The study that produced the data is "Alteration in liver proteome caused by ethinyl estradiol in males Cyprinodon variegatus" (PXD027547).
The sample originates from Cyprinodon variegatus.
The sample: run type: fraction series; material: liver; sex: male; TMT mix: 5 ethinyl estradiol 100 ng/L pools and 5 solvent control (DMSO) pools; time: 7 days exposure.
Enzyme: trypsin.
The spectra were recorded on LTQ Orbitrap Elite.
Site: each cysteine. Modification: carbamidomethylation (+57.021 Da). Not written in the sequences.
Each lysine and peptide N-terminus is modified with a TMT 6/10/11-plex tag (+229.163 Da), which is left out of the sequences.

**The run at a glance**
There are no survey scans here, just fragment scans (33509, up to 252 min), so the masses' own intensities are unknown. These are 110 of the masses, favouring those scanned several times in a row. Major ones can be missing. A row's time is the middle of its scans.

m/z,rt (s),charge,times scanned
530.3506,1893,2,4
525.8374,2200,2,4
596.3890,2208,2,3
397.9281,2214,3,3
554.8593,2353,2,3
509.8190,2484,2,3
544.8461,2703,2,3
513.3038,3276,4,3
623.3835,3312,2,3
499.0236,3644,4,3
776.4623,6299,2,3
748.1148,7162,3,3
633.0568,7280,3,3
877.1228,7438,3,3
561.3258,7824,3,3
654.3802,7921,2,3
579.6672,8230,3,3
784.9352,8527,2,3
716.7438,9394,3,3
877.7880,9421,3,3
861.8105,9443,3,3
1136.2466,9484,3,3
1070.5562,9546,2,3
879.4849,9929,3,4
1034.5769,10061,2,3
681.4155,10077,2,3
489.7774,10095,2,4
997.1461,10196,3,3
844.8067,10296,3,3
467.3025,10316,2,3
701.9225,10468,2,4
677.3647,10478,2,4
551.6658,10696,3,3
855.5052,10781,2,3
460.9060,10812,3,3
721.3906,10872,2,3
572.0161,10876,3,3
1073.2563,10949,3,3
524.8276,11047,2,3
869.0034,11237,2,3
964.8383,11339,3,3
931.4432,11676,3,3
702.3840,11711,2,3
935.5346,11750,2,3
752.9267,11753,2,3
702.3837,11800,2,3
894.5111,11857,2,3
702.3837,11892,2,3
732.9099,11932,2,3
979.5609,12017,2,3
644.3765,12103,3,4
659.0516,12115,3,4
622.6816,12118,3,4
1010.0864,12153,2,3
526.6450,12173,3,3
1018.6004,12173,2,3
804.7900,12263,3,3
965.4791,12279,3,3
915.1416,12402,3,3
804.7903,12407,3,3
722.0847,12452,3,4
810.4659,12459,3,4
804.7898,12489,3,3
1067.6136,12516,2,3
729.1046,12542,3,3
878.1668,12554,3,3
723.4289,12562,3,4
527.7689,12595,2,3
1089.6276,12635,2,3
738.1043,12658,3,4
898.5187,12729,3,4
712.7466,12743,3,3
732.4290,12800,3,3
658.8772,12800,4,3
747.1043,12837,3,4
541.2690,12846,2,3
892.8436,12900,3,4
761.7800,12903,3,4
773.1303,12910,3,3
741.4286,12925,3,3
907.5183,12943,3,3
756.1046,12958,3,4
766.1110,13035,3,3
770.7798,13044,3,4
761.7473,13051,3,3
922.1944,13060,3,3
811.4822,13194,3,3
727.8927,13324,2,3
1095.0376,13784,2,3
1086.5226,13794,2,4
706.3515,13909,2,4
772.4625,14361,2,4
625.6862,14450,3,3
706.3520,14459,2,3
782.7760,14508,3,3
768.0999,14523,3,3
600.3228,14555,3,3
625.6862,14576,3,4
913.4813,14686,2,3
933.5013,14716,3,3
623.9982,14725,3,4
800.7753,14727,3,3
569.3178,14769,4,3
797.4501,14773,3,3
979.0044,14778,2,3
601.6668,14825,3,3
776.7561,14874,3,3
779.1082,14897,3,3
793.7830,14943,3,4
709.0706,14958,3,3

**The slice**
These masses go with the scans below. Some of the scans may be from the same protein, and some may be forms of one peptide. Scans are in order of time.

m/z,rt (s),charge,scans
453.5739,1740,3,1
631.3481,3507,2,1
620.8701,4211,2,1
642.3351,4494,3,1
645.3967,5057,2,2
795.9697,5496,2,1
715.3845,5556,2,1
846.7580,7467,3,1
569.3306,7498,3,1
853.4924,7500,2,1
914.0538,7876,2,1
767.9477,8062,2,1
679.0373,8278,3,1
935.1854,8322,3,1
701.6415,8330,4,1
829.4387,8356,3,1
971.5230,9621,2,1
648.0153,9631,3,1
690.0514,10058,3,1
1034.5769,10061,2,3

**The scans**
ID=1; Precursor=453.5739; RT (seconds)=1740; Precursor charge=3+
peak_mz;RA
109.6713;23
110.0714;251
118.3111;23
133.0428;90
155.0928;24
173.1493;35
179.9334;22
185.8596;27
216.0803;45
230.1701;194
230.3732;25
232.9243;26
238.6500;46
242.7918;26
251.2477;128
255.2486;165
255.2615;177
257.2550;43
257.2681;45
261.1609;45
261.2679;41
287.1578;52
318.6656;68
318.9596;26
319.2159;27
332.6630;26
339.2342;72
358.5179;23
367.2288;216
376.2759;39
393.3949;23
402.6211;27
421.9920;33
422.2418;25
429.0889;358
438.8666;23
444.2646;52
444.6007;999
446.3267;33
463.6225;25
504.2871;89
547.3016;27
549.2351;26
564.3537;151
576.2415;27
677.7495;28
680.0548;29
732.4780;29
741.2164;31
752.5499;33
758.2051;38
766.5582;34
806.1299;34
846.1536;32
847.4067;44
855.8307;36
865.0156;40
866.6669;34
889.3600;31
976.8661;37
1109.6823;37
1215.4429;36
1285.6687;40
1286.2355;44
Peak labels:
ion	m/z
y1	376.2759
y3	564.3537
b1	367.2288
b2	504.2871
b3 2+	332.6630
a1	339.2342
Imm-H	110.0714
Imm-C(cam)	133.0428
intact tag	230.1701
Candidates, best first:
  HHCMSTK (50%)

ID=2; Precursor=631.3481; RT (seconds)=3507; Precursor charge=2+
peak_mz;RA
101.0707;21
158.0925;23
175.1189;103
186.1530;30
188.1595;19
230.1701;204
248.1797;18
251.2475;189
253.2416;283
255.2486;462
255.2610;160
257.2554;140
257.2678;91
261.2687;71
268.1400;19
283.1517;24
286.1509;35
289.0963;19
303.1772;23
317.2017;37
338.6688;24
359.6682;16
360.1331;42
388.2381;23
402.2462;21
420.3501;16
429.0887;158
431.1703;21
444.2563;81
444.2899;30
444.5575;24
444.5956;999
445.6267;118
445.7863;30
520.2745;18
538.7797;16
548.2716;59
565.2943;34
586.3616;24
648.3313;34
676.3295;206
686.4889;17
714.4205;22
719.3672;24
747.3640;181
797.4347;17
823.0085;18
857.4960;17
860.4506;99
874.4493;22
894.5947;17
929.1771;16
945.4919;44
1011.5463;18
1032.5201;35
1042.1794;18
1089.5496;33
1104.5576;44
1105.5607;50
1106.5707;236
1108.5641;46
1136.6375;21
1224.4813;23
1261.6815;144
Peak labels:
ion	m/z
y1	175.1189
y2	303.1772
y3	402.2462
y5	586.3616
y6	714.4205
y7	874.4493
y8	945.4919
b1	317.2017
b2	388.2381
b3	548.2716
b4	676.3295
b5	747.3640
b6	860.4506
y1-NH3	158.0925
y2-NH3	286.1509
a3	520.2745
a4	648.3313
a5	719.3672
precursor	1261.6815
Imm-Q	101.0707
intact tag	230.1701
Candidates, best first:
  SACQALVQR (99%)

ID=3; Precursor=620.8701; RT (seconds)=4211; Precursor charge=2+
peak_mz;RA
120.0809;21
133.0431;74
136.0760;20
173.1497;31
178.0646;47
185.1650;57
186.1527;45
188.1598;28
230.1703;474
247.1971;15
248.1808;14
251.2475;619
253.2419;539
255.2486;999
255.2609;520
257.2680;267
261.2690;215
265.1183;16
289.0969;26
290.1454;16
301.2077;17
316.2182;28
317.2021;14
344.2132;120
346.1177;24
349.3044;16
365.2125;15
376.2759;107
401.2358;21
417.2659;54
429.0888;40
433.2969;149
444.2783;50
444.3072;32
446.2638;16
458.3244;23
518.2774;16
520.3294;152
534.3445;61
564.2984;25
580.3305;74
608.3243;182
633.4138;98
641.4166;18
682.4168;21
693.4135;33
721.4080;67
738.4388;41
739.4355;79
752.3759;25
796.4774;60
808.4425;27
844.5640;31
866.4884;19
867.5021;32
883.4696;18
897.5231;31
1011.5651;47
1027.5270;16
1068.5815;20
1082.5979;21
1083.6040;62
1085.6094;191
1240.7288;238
Peak labels:
ion	m/z
y1	376.2759
y2	433.2969
y3	520.3294
y4	633.4138
y5	796.4774
y6	897.5231
b1	344.2132
b3	608.3243
b4	721.4080
b5	808.4425
a1	316.2182
a2	417.2659
a3	580.3305
a4	693.4135
precursor	1240.7288
Imm-Y	136.0760
intact tag	230.1703
Candidates, best first:
  NTYISGK (99%)

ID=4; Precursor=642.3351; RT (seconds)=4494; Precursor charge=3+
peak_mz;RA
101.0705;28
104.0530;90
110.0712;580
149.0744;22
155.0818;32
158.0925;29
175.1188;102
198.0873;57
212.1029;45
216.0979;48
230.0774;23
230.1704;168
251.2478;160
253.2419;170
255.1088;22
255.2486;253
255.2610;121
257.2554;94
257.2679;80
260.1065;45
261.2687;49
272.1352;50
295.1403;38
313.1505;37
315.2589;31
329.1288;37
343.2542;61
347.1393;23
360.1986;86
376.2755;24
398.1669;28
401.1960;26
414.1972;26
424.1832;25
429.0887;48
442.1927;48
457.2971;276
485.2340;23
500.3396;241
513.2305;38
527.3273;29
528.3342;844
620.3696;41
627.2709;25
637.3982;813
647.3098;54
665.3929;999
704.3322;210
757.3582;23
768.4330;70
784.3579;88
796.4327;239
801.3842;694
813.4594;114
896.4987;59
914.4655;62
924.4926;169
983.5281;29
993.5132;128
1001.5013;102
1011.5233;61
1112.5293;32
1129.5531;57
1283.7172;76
Peak labels:
ion	m/z
y1	175.1188
y3	360.1986
y6	647.3098
y7	704.3322
y8	801.3842
y8 2+	401.1960
y9	914.4655
y10	1001.5013
y11	1129.5531
b1	343.2542
b2	457.2971
b3	528.3342
b4	665.3929
b5	796.4327
b6	924.4926
b7	1011.5233
y1-NH3	158.0925
y2-NH3	272.1352
y8-NH3	784.3579
y11-NH3	1112.5293
b7-H2O	993.5132
a1	315.2589
a3	500.3396
a4	637.3982
a5	768.4330
a6	896.4987
a7	983.5281
internal PG	155.0818
internal QS-H2O	198.0873
internal PGG	212.1029
internal QS	216.0979
internal MQ	260.1065
internal PGGT	313.1505
internal MQS-H2O	329.1288
internal MQS	347.1393
internal PGGTE	442.1927
internal PGGTEA	513.2305
Imm-Q	101.0705
Imm-M	104.0530
Imm-H	110.0712
intact tag	230.1704
Candidates, best first:
  LNAHMQSLPGGTEANR (99%)

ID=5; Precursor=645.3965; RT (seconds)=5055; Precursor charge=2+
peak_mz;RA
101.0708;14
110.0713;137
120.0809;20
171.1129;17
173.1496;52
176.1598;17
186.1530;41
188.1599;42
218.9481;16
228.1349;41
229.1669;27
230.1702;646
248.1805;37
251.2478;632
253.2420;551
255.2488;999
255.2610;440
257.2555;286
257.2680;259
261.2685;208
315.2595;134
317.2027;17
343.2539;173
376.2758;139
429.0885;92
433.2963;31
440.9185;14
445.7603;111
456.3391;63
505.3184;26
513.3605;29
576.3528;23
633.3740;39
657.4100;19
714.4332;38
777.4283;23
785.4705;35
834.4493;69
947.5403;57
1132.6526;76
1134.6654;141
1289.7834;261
Peak labels:
ion	m/z
y1	376.2758
y2	505.3184
y3	576.3528
y4	633.3740
y6	777.4283
y7	834.4493
y8	947.5403
b1	343.2539
b2	456.3391
b3	513.3605
b5	657.4100
b6	714.4332
b7	785.4705
a1	315.2595
precursor	1289.7834
intact tag	230.1702
Candidates, best first:
  LLGGSGAEK (90%)

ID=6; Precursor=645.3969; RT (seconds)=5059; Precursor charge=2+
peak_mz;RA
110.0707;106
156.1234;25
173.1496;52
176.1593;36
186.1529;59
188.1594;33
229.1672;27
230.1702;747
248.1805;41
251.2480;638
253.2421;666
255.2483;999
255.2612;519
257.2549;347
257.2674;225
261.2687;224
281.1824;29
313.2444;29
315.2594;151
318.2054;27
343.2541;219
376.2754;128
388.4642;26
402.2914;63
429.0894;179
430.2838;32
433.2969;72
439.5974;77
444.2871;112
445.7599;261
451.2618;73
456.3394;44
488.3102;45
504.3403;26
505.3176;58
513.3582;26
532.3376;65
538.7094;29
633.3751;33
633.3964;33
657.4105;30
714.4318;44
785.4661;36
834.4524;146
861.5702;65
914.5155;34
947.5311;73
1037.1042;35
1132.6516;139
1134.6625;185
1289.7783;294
The same precursor as scan 5 and at about the same time. Recurring here: that scan's b5, b6, b7, y1, y2, y4, y7 and y8.
Peak labels:
ion	m/z
y1	376.2754
y2	505.3176
y4	633.3751
y7	834.4524
y8	947.5311
b1	343.2541
b2	456.3394
b3	513.3582
b5	657.4105
b6	714.4318
b7	785.4661
b8	914.5155
a1	315.2594
precursor	1289.7783
intact tag	230.1702
Candidates, best first:
  LLGGSGAEK (90%)

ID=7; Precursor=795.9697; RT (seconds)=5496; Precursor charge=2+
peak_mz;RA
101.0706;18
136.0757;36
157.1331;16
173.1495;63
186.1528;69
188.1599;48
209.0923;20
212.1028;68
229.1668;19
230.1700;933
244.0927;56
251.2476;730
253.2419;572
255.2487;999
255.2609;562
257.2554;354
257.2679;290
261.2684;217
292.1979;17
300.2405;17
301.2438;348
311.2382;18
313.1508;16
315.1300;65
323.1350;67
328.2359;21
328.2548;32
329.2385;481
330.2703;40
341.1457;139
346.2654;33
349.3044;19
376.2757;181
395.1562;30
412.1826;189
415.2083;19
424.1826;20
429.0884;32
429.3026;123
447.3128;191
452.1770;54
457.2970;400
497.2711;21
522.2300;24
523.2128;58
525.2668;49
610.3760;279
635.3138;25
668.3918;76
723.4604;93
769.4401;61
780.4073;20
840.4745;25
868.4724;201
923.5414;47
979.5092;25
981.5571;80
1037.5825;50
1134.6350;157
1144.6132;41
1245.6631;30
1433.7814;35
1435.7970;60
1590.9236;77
Peak labels:
ion	m/z
y1	376.2757
y2	447.3128
y3	610.3760
y4	723.4604
y6	923.5414
y7	1037.5825
y8	1134.6350
b1	329.2385
b2	457.2970
b4	668.3918
b6	868.4724
b7	981.5571
b8	1144.6132
y9-NH3	1245.6631
b5-NH3	780.4073
a1	301.2438
a2	429.3026
a6	840.4745
precursor	1590.9236
internal NEA	315.1300
internal PNE-H2O	323.1350
internal PNE	341.1457
internal PNEA	412.1826
internal PNEAI	525.2668
Imm-Q	101.0706
Imm-Y	136.0757
intact tag	230.1700
Candidates, best first:
  VQPNEAIYAK (99%)

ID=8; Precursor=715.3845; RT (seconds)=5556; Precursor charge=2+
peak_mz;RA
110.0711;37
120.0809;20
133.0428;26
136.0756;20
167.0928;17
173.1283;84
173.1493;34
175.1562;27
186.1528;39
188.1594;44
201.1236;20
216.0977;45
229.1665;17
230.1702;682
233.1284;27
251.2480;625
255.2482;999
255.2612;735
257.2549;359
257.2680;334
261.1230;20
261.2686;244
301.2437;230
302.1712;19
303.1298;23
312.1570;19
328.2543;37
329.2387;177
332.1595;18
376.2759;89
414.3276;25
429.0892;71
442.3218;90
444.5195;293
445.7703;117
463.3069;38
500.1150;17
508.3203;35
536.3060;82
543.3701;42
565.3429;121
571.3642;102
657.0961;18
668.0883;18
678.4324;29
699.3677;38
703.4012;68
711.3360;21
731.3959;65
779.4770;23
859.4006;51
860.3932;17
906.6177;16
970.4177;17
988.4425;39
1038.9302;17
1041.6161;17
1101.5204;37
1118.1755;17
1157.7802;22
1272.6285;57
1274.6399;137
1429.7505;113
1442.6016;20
Peak labels:
ion	m/z
y1	376.2759
y2	536.3060
y3	699.3677
y4	859.4006
y5	988.4425
y6	1101.5204
b1	329.2387
b2	442.3218
b3	571.3642
b4	731.3959
a1	301.2437
a2	414.3276
a3	543.3701
a4	703.4012
precursor	1429.7505
Imm-C(cam)	133.0428
Imm-Y	136.0756
intact tag	230.1702
Candidates, best first:
  VLECYCK (99%)

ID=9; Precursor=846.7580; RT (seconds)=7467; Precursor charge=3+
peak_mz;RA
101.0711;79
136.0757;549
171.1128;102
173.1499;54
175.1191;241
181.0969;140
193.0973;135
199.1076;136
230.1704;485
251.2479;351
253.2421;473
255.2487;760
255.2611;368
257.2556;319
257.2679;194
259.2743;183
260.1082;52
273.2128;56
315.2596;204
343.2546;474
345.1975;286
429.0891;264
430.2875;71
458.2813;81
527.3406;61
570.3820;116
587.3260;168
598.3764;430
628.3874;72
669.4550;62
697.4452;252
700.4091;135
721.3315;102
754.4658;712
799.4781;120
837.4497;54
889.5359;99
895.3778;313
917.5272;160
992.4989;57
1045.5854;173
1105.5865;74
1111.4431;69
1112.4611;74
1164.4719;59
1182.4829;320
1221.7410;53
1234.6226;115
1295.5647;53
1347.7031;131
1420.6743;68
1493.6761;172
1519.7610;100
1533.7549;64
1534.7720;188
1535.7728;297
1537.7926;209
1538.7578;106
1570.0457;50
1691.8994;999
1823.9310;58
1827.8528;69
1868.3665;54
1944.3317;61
Peak labels: no assignments
Candidates, best first: none found

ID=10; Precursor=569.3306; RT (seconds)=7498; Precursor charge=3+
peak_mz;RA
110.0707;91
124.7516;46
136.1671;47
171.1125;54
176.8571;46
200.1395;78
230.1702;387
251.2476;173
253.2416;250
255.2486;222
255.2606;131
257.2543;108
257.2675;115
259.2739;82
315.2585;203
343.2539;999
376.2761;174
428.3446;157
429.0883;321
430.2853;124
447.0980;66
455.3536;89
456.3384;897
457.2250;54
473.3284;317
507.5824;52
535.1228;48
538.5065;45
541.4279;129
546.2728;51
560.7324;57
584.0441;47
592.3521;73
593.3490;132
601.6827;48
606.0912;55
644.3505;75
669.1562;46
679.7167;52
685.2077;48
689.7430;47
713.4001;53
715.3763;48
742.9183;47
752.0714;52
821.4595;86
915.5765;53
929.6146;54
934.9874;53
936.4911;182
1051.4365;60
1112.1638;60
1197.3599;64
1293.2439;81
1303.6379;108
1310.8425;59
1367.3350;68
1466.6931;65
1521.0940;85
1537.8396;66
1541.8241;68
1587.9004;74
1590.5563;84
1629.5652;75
Peak labels:
ion	m/z
y1	376.2761
y2	473.3284
b1	343.2539
b2	430.2853
b3	593.3490
b5	821.4595
b6	936.4911
a1	315.2585
intact tag	230.1702
Candidates, best first:
  LSYLDDPTVPK (99%)

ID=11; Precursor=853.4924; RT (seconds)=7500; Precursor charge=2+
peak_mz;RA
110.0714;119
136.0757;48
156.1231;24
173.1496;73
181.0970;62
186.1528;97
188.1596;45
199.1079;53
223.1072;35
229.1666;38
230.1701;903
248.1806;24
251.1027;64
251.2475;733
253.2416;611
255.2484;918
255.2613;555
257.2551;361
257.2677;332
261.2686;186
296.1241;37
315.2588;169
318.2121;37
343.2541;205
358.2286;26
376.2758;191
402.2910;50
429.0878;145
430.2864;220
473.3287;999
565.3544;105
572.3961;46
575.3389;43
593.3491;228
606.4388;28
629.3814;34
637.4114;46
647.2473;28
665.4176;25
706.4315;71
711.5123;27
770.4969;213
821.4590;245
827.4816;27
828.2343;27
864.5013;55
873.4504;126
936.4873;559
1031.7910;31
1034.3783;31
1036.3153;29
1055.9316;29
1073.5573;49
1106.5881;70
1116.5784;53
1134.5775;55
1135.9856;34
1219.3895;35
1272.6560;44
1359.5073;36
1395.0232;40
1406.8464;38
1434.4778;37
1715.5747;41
Same neutral mass as scan 10, in a different charge state and at about the same time. Recurring here: scan 10's b1, b2, b3, b5, b6, y1 and y2.
Peak labels:
ion	m/z
y1	376.2758
y2	473.3287
y3	572.3961
y5	770.4969
b1	343.2541
b2	430.2864
b3	593.3491
b4	706.4315
b5	821.4590
b6	936.4873
b8	1134.5775
b3-H2O	575.3389
b8-H2O	1116.5784
a1	315.2588
a2	402.2910
a3	565.3544
a8	1106.5881
Imm-Y	136.0757
intact tag	230.1701
Candidates, best first:
  LSYLDDPTVPK (99%)

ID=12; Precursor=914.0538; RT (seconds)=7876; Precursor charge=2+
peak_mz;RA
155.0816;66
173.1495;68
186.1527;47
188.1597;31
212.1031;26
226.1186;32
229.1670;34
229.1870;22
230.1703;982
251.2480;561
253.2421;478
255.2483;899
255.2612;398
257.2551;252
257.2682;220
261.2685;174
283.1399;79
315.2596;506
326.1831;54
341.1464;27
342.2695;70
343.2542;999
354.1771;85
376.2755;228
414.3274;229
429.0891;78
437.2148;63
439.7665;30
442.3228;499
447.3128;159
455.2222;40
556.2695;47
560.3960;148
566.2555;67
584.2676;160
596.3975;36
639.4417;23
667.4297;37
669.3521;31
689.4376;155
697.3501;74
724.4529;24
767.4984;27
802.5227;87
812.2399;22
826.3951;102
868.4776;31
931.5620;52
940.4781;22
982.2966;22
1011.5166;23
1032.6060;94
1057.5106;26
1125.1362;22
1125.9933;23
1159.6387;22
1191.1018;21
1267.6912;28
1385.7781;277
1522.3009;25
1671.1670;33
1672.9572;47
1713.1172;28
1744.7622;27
Peak labels:
ion	m/z
y1	376.2755
y2	447.3128
y3	560.3960
y4	689.4376
y5	802.5227
y6	931.5620
y7	1032.6060
y12	1385.7781
b1	343.2542
b2	442.3228
b4	596.3975
b5	667.4297
b6	724.4529
b11	1267.6912
a1	315.2596
a2	414.3274
a5	639.4417
internal PGA	226.1186
internal PGAG	283.1399
internal PGAGA	354.1771
internal PGAGAT	455.2222
intact tag	230.1703
Candidates, best first:
  LVPGAGATEIELAK (99%)

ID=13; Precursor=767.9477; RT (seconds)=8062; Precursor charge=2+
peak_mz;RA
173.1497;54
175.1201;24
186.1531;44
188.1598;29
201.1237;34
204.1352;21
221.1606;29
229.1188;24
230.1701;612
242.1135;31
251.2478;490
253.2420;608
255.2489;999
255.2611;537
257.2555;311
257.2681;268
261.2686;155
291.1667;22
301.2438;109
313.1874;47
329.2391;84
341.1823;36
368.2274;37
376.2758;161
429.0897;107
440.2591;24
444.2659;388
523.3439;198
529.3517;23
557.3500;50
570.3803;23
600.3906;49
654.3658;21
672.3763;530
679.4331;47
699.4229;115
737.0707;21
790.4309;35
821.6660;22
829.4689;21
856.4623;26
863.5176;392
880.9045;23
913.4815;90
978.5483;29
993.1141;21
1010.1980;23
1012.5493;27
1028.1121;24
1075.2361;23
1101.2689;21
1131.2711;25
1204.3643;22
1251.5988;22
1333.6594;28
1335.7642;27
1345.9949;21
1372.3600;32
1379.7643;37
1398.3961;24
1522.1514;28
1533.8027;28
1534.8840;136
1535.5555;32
Peak labels:
ion	m/z
y1	376.2758
y2	523.3439
y4	679.4331
y6	863.5176
y7	978.5483
b1	329.2391
b2	444.2659
b3	557.3500
b4	672.3763
b6	856.4623
b7	913.4815
b8	1012.5493
b4-H2O	654.3658
a1	301.2438
a3	529.3517
precursor	1534.8840
internal PSG	242.1135
internal PSGV	341.1823
intact tag	230.1701
Candidates, best first:
  VDIDPSGVFK (99%)

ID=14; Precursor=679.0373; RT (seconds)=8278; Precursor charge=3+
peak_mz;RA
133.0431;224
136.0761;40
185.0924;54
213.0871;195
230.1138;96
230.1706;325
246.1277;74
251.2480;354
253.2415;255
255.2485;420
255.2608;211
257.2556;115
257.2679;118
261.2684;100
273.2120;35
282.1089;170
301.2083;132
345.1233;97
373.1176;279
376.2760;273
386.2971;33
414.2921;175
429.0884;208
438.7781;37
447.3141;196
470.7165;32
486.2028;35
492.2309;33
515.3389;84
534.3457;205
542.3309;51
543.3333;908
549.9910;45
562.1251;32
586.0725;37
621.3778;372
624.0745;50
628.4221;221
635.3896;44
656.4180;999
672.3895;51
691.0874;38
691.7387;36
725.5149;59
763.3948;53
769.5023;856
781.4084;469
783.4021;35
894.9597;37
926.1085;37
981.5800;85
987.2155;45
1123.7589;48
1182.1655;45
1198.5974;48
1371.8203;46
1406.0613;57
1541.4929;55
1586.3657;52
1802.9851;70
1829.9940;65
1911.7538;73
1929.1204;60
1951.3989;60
Peak labels:
ion	m/z
y1	376.2760
y2	447.3141
y3	534.3457
y4	621.3778
y5	781.4084
b1	301.2083
b2	414.2921
b3	543.3333
b4	656.4180
b5	769.5023
b7	981.5800
y5-H2O	763.3948
a1	273.2120
a2	386.2971
a3	515.3389
a4	628.4221
internal PD-CO	185.0924
internal PD	213.0871
internal PDC	373.1176
internal LPDC	486.2028
Imm-C(cam)	133.0431
intact tag	230.1706
Candidates, best first:
  ALEILPDCICSSAK (99%)

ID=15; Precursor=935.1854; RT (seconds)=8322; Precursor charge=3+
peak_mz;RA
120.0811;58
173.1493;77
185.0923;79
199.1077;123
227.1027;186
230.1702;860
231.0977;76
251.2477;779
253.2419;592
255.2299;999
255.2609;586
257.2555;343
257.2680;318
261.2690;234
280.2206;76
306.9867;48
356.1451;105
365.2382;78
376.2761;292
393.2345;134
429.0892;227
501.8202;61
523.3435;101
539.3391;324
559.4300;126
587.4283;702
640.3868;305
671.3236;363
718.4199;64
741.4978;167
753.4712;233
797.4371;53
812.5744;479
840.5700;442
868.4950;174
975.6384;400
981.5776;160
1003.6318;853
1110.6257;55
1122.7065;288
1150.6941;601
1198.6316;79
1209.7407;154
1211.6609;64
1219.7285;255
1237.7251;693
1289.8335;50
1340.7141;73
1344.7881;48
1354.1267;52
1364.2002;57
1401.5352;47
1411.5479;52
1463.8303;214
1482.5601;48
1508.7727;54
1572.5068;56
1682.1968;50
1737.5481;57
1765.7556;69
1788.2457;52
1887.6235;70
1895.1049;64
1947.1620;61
Peak labels:
ion	m/z
y1	376.2761
y2	539.3391
y3	640.3868
y4	753.4712
y5	868.4950
y6	981.5776
y7	1110.6257
y8	1211.6609
y9	1340.7141
b1	587.4283
b3	741.4978
b4	840.5700
b5	1003.6318
b6	1150.6941
b7	1237.7251
b9	1463.8303
b7-H2O	1219.7285
a1	559.4300
a4	812.5744
a5	975.6384
a6	1122.7065
a7	1209.7407
internal PEE	356.1451
Imm-F	120.0811
intact tag	230.1702
Candidates, best first:
  KPGVYFSPEETELDLTYK (99%)

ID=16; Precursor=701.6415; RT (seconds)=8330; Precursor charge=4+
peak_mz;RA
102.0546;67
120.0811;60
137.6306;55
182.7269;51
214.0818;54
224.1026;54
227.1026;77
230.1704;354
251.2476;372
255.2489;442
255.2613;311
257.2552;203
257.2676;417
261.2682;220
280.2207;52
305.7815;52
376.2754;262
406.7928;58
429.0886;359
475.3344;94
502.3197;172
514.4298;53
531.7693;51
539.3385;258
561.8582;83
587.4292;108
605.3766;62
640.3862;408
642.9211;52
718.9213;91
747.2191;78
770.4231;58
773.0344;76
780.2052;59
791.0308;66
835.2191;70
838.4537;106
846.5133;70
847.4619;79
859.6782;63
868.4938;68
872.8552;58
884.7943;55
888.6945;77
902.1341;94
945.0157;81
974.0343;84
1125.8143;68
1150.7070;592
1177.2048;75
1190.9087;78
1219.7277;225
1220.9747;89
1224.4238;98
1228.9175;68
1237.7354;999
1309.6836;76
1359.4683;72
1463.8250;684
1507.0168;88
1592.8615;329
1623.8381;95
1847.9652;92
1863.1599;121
Same neutral mass as scan 15, in a different charge state and at about the same time. The peaks in common include scan 15's b1, b6, b7, b9, y1, y2, y3 and y5.
Peak labels:
ion	m/z
y1	376.2754
y2	539.3385
y3	640.3862
y5	868.4938
b1	587.4292
b5 2+	502.3197
b6	1150.7070
b7	1237.7354
b9	1463.8250
b10	1592.8615
b11 2+	847.4619
b7-H2O	1219.7277
b11-H2O 2+	838.4537
internal PE	227.1026
Imm-E	102.0546
Imm-F	120.0811
intact tag	230.1704
Candidates, best first:
  KPGVYFSPEETELDLTYK (99%)

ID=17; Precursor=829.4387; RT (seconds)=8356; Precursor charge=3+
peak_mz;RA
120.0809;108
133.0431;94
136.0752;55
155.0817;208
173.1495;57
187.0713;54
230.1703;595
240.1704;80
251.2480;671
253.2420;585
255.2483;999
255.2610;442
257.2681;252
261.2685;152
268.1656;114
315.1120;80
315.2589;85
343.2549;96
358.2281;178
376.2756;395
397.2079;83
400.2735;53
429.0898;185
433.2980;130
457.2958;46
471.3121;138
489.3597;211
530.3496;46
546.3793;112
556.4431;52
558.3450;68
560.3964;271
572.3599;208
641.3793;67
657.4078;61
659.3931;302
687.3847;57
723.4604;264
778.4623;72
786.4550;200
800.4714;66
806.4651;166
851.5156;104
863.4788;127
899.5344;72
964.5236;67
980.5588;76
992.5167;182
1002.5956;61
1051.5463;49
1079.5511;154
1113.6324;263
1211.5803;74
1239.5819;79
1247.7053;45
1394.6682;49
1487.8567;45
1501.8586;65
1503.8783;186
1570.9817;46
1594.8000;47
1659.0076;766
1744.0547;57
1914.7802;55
Peak labels:
ion	m/z
y1	376.2756
y2	489.3597
y3	560.3964
y4	723.4604
y5	851.5156
y6	980.5588
y9	1247.7053
b1	358.2281
b2	471.3121
b3	572.3599
b4	659.3931
b5	806.4651
b6	863.4788
b7	992.5167
b8	1079.5511
b9	1239.5819
b4-H2O	641.3793
a5	778.4623
a7	964.5236
internal PGL	268.1656
internal CPG	315.1120
internal PGLE	397.2079
Imm-F	120.0809
Imm-C(cam)	133.0431
Imm-Y	136.0752
intact tag	230.1703
Candidates, best first:
  QITSFGESCPGLEQYAIK (99%)

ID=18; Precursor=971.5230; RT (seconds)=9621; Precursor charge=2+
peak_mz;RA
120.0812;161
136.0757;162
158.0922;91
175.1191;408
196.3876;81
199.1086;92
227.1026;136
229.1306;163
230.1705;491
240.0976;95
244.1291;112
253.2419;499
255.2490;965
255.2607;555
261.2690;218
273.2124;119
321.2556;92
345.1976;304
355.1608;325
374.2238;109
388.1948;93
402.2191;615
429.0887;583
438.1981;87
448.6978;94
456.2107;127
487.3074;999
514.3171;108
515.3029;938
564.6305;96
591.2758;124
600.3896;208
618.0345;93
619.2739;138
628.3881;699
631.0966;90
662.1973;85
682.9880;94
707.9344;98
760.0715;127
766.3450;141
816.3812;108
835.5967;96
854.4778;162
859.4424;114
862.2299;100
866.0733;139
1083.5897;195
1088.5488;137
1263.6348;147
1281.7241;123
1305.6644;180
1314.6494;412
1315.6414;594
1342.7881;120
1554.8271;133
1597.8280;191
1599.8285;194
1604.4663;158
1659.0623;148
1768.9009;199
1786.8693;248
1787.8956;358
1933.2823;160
Peak labels:
ion	m/z
y1	175.1191
y7	859.4424
y9	1088.5488
y11	1314.6494
y14	1597.8280
b1	345.1976
b2	402.2191
b3	515.3029
b4	628.3881
b6	854.4778
b8	1083.5897
y1-NH3	158.0922
y2-NH3	229.1306
a2	374.2238
a3	487.3074
a4	600.3896
internal PEQ	355.1608
internal PEQT	456.2107
internal PEQTY	619.2739
internal PEQTYF	766.3450
Imm-F	120.0812
Imm-Y	136.0757
intact tag	230.1705
y11 isotope	1315.6414
Candidates, best first:
  DGLLPEQTYFVGFAR (99%)

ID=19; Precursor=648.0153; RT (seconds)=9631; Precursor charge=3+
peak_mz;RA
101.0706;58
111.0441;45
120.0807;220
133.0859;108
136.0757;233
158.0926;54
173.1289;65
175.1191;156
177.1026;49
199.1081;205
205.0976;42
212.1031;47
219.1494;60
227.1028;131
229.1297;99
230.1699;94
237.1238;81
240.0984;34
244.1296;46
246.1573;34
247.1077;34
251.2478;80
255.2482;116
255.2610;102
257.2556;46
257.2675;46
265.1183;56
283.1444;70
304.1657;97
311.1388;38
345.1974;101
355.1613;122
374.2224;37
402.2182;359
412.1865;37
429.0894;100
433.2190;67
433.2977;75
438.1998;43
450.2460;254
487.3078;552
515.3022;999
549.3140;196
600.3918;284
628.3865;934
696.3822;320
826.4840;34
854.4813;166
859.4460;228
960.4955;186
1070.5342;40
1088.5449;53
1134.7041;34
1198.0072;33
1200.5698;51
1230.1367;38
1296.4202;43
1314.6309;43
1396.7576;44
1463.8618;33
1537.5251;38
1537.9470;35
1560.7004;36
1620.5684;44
Same neutral mass as scan 18, at another charge and at about the same time. The peaks in common include scan 18's b1, b2, b3, b4, b6, y1, y7 and y9.
Peak labels:
ion	m/z
y1	175.1191
y2	246.1573
y4	450.2460
y5	549.3140
y6	696.3822
y7	859.4460
y8	960.4955
y9	1088.5449
b1	345.1974
b2	402.2182
b3	515.3022
b4	628.3865
b6	854.4813
y1-NH3	158.0926
y2-NH3	229.1297
y4-NH3	433.2190
y9-H2O	1070.5342
y10-NH3	1200.5698
a2	374.2224
a3	487.3078
a4	600.3918
a6	826.4840
internal GF-CO	177.1026
internal PE-CO	199.1081
internal GF	205.0976
internal PE	227.1028
internal TY-CO	237.1238
internal TY-H2O	247.1077
internal TY	265.1183
internal YF-CO	283.1444
internal FVG	304.1657
internal YF	311.1388
internal PEQ	355.1613
internal TYF	412.1865
Imm-Q	101.0706
Imm-F	120.0807
Imm-Y	136.0757
intact tag	230.1699
Candidates, best first:
  DGLLPEQTYFVGFAR (99%)

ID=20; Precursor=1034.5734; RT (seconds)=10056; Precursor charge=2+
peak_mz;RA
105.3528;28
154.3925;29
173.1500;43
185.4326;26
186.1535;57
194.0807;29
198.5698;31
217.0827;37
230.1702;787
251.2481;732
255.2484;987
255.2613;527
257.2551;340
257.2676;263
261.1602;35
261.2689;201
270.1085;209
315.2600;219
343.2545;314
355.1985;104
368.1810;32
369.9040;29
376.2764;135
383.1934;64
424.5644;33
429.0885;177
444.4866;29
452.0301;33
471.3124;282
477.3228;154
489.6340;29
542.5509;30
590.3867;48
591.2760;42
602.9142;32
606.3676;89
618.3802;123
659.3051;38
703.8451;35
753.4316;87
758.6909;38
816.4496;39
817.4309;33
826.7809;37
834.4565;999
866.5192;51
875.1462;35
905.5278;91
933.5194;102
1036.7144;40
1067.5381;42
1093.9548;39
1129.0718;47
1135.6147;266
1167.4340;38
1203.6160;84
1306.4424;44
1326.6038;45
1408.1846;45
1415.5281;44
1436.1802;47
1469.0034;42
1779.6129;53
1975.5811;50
Peak labels:
ion	m/z
y1	376.2764
y2	477.3228
y3	606.3676
y4	753.4316
y5	866.5192
y8	1135.6147
b1	343.2545
b2	471.3124
b3	618.3802
b5	834.4565
b6	933.5194
b5-H2O	816.4496
b5-NH3	817.4309
a1	315.2600
a3	590.3867
a6	905.5278
internal PGD	270.1085
internal PGDI	383.1934
internal PGDIFE	659.3051
intact tag	230.1702
Candidates, best first:
  LQFTDVPGDIFETK (99%)

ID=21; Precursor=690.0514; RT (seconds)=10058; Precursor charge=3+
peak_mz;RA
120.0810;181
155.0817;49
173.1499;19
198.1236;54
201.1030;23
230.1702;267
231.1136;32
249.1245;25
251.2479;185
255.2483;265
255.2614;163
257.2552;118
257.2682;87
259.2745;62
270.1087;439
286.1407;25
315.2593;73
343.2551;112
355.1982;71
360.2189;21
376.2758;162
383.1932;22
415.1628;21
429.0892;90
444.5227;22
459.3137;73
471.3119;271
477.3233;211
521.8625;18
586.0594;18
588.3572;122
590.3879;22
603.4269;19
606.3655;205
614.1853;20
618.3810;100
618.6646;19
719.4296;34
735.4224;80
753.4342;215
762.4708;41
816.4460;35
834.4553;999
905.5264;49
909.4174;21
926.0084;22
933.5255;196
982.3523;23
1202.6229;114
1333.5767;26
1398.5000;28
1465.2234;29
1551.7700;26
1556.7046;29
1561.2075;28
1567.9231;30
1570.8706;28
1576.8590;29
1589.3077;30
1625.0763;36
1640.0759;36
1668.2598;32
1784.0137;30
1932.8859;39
The same neutral mass as scan 20, at another charge and at about the same time. The peaks in common include that scan's b2, b3, b5, b6, y1, y2, y3 and y4.
Peak labels:
ion	m/z
y1	376.2758
y2	477.3233
y3	606.3655
y4	753.4342
b1	343.2551
b2	471.3119
b3	618.3810
b4	719.4296
b5	834.4553
b6	933.5255
b9	1202.6229
y2-H2O	459.3137
y3-H2O	588.3572
y4-H2O	735.4224
b5-H2O	816.4460
a1	315.2593
a3	590.3879
a6	905.5264
internal PG	155.0817
internal FT-H2O	231.1136
internal FT	249.1245
internal PGD	270.1087
internal GDI	286.1407
internal PGDI	383.1932
Imm-F	120.0810
intact tag	230.1702
Candidates, best first:
  LQFTDVPGDIFETK (99%)

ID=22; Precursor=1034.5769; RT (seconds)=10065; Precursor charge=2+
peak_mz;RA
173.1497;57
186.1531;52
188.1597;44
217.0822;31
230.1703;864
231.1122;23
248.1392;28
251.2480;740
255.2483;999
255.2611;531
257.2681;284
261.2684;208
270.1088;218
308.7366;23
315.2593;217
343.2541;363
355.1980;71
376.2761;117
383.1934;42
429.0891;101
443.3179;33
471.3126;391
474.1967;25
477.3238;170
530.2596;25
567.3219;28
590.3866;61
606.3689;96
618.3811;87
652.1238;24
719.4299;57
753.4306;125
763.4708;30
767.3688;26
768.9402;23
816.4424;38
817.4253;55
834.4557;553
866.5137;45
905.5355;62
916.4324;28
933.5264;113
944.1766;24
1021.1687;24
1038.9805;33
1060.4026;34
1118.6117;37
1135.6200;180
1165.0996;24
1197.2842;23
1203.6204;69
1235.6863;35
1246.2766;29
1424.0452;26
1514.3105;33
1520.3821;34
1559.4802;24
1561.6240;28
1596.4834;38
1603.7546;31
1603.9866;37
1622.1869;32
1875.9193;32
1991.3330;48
Same neutral mass as scan 21, in a different charge state and at about the same time. Shared peaks include scan 21's b3, b4, b5, b6, y1, y2, y3 and y4.
Peak labels:
ion	m/z
y1	376.2761
y2	477.3238
y3	606.3689
y4	753.4306
y5	866.5137
y8	1135.6200
b1	343.2541
b2	471.3126
b3	618.3811
b4	719.4299
b5	834.4557
b6	933.5264
b5-H2O	816.4424
b5-NH3	817.4253
a1	315.2593
a2	443.3179
a3	590.3866
a6	905.5355
internal PGD	270.1088
internal PGDI	383.1934
internal PGDIF	530.2596
intact tag	230.1703
Candidates, best first:
  LQFTDVPGDIFETK (99%)

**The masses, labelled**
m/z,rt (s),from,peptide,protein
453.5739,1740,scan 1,HHCMSTK (only a guess),"Glucose-6-phosphate 1-dehydrogenase (A0A3Q2D628), if the peptide is right"
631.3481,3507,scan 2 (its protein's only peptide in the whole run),SACQALVQR,Tetratricopeptide repeat protein 36 (A0A3Q2FQW4) (rests on one peptide)
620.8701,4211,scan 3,NTYISGK,Glucose-6-phosphate 1-dehydrogenase (A0A3Q2D628)
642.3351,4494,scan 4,LNAHMQSLPGGTEANR,Glucose-6-phosphate 1-dehydrogenase (A0A3Q2D628)
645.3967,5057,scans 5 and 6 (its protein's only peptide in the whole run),LLGGSGAEK,MTOR-associated protein MEAK7 (A0A3Q2CU78) (rests on one peptide)
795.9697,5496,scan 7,VQPNEAIYAK,Glucose-6-phosphate 1-dehydrogenase (A0A3Q2D628)
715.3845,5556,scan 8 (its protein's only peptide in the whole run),VLECYCK,non-specific serine/threonine protein kinase (A0A3Q2CGH2) (rests on one peptide)
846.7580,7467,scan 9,unknown,-
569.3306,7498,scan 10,LSYLDDPTVPK,Glucose-6-phosphate 1-dehydrogenase (A0A3Q2D628)
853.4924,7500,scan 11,LSYLDDPTVPK,Glucose-6-phosphate 1-dehydrogenase (A0A3Q2D628)
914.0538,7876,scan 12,LVPGAGATEIELAK,T-complex protein 1 subunit theta (A0A3Q2FJ13)
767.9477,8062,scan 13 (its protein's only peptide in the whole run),VDIDPSGVFK,14 kDa phosphohistidine phosphatase (A0A3Q2FCW4) (rests on one peptide)
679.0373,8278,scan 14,ALEILPDCICSSAK,T-complex protein 1 subunit theta (A0A3Q2FJ13)
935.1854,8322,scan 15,KPGVYFSPEETELDLTYK,Glucose-6-phosphate 1-dehydrogenase (A0A3Q2D628)
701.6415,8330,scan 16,KPGVYFSPEETELDLTYK,Glucose-6-phosphate 1-dehydrogenase (A0A3Q2D628)
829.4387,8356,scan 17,QITSFGESCPGLEQYAIK,T-complex protein 1 subunit theta (A0A3Q2FJ13)
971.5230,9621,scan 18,DGLLPEQTYFVGFAR,Glucose-6-phosphate 1-dehydrogenase (A0A3Q2D628)
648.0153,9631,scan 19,DGLLPEQTYFVGFAR,Glucose-6-phosphate 1-dehydrogenase (A0A3Q2D628)
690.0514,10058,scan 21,LQFTDVPGDIFETK,Glucose-6-phosphate 1-dehydrogenase (A0A3Q2D628)
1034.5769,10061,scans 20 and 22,LQFTDVPGDIFETK,Glucose-6-phosphate 1-dehydrogenase (A0A3Q2D628)

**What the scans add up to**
- Scans 3, 4, 7, 10, 11, 15, 16, 18, 19, 20, 21 and 22: 7 peptides of Glucose-6-phosphate 1-dehydrogenase (A0A3Q2D628). These scans cover residues 56-70, 103-109, 119-134, 318-328, 369-382, 392-401 and 406-423 of its 513 residues. Scan 1 may belong here too.
- Scans 12, 14 and 17: 3 peptides of T-complex protein 1 subunit theta (A0A3Q2FJ13). These scans cover residues 139-152 and 408-439 of its 546 residues.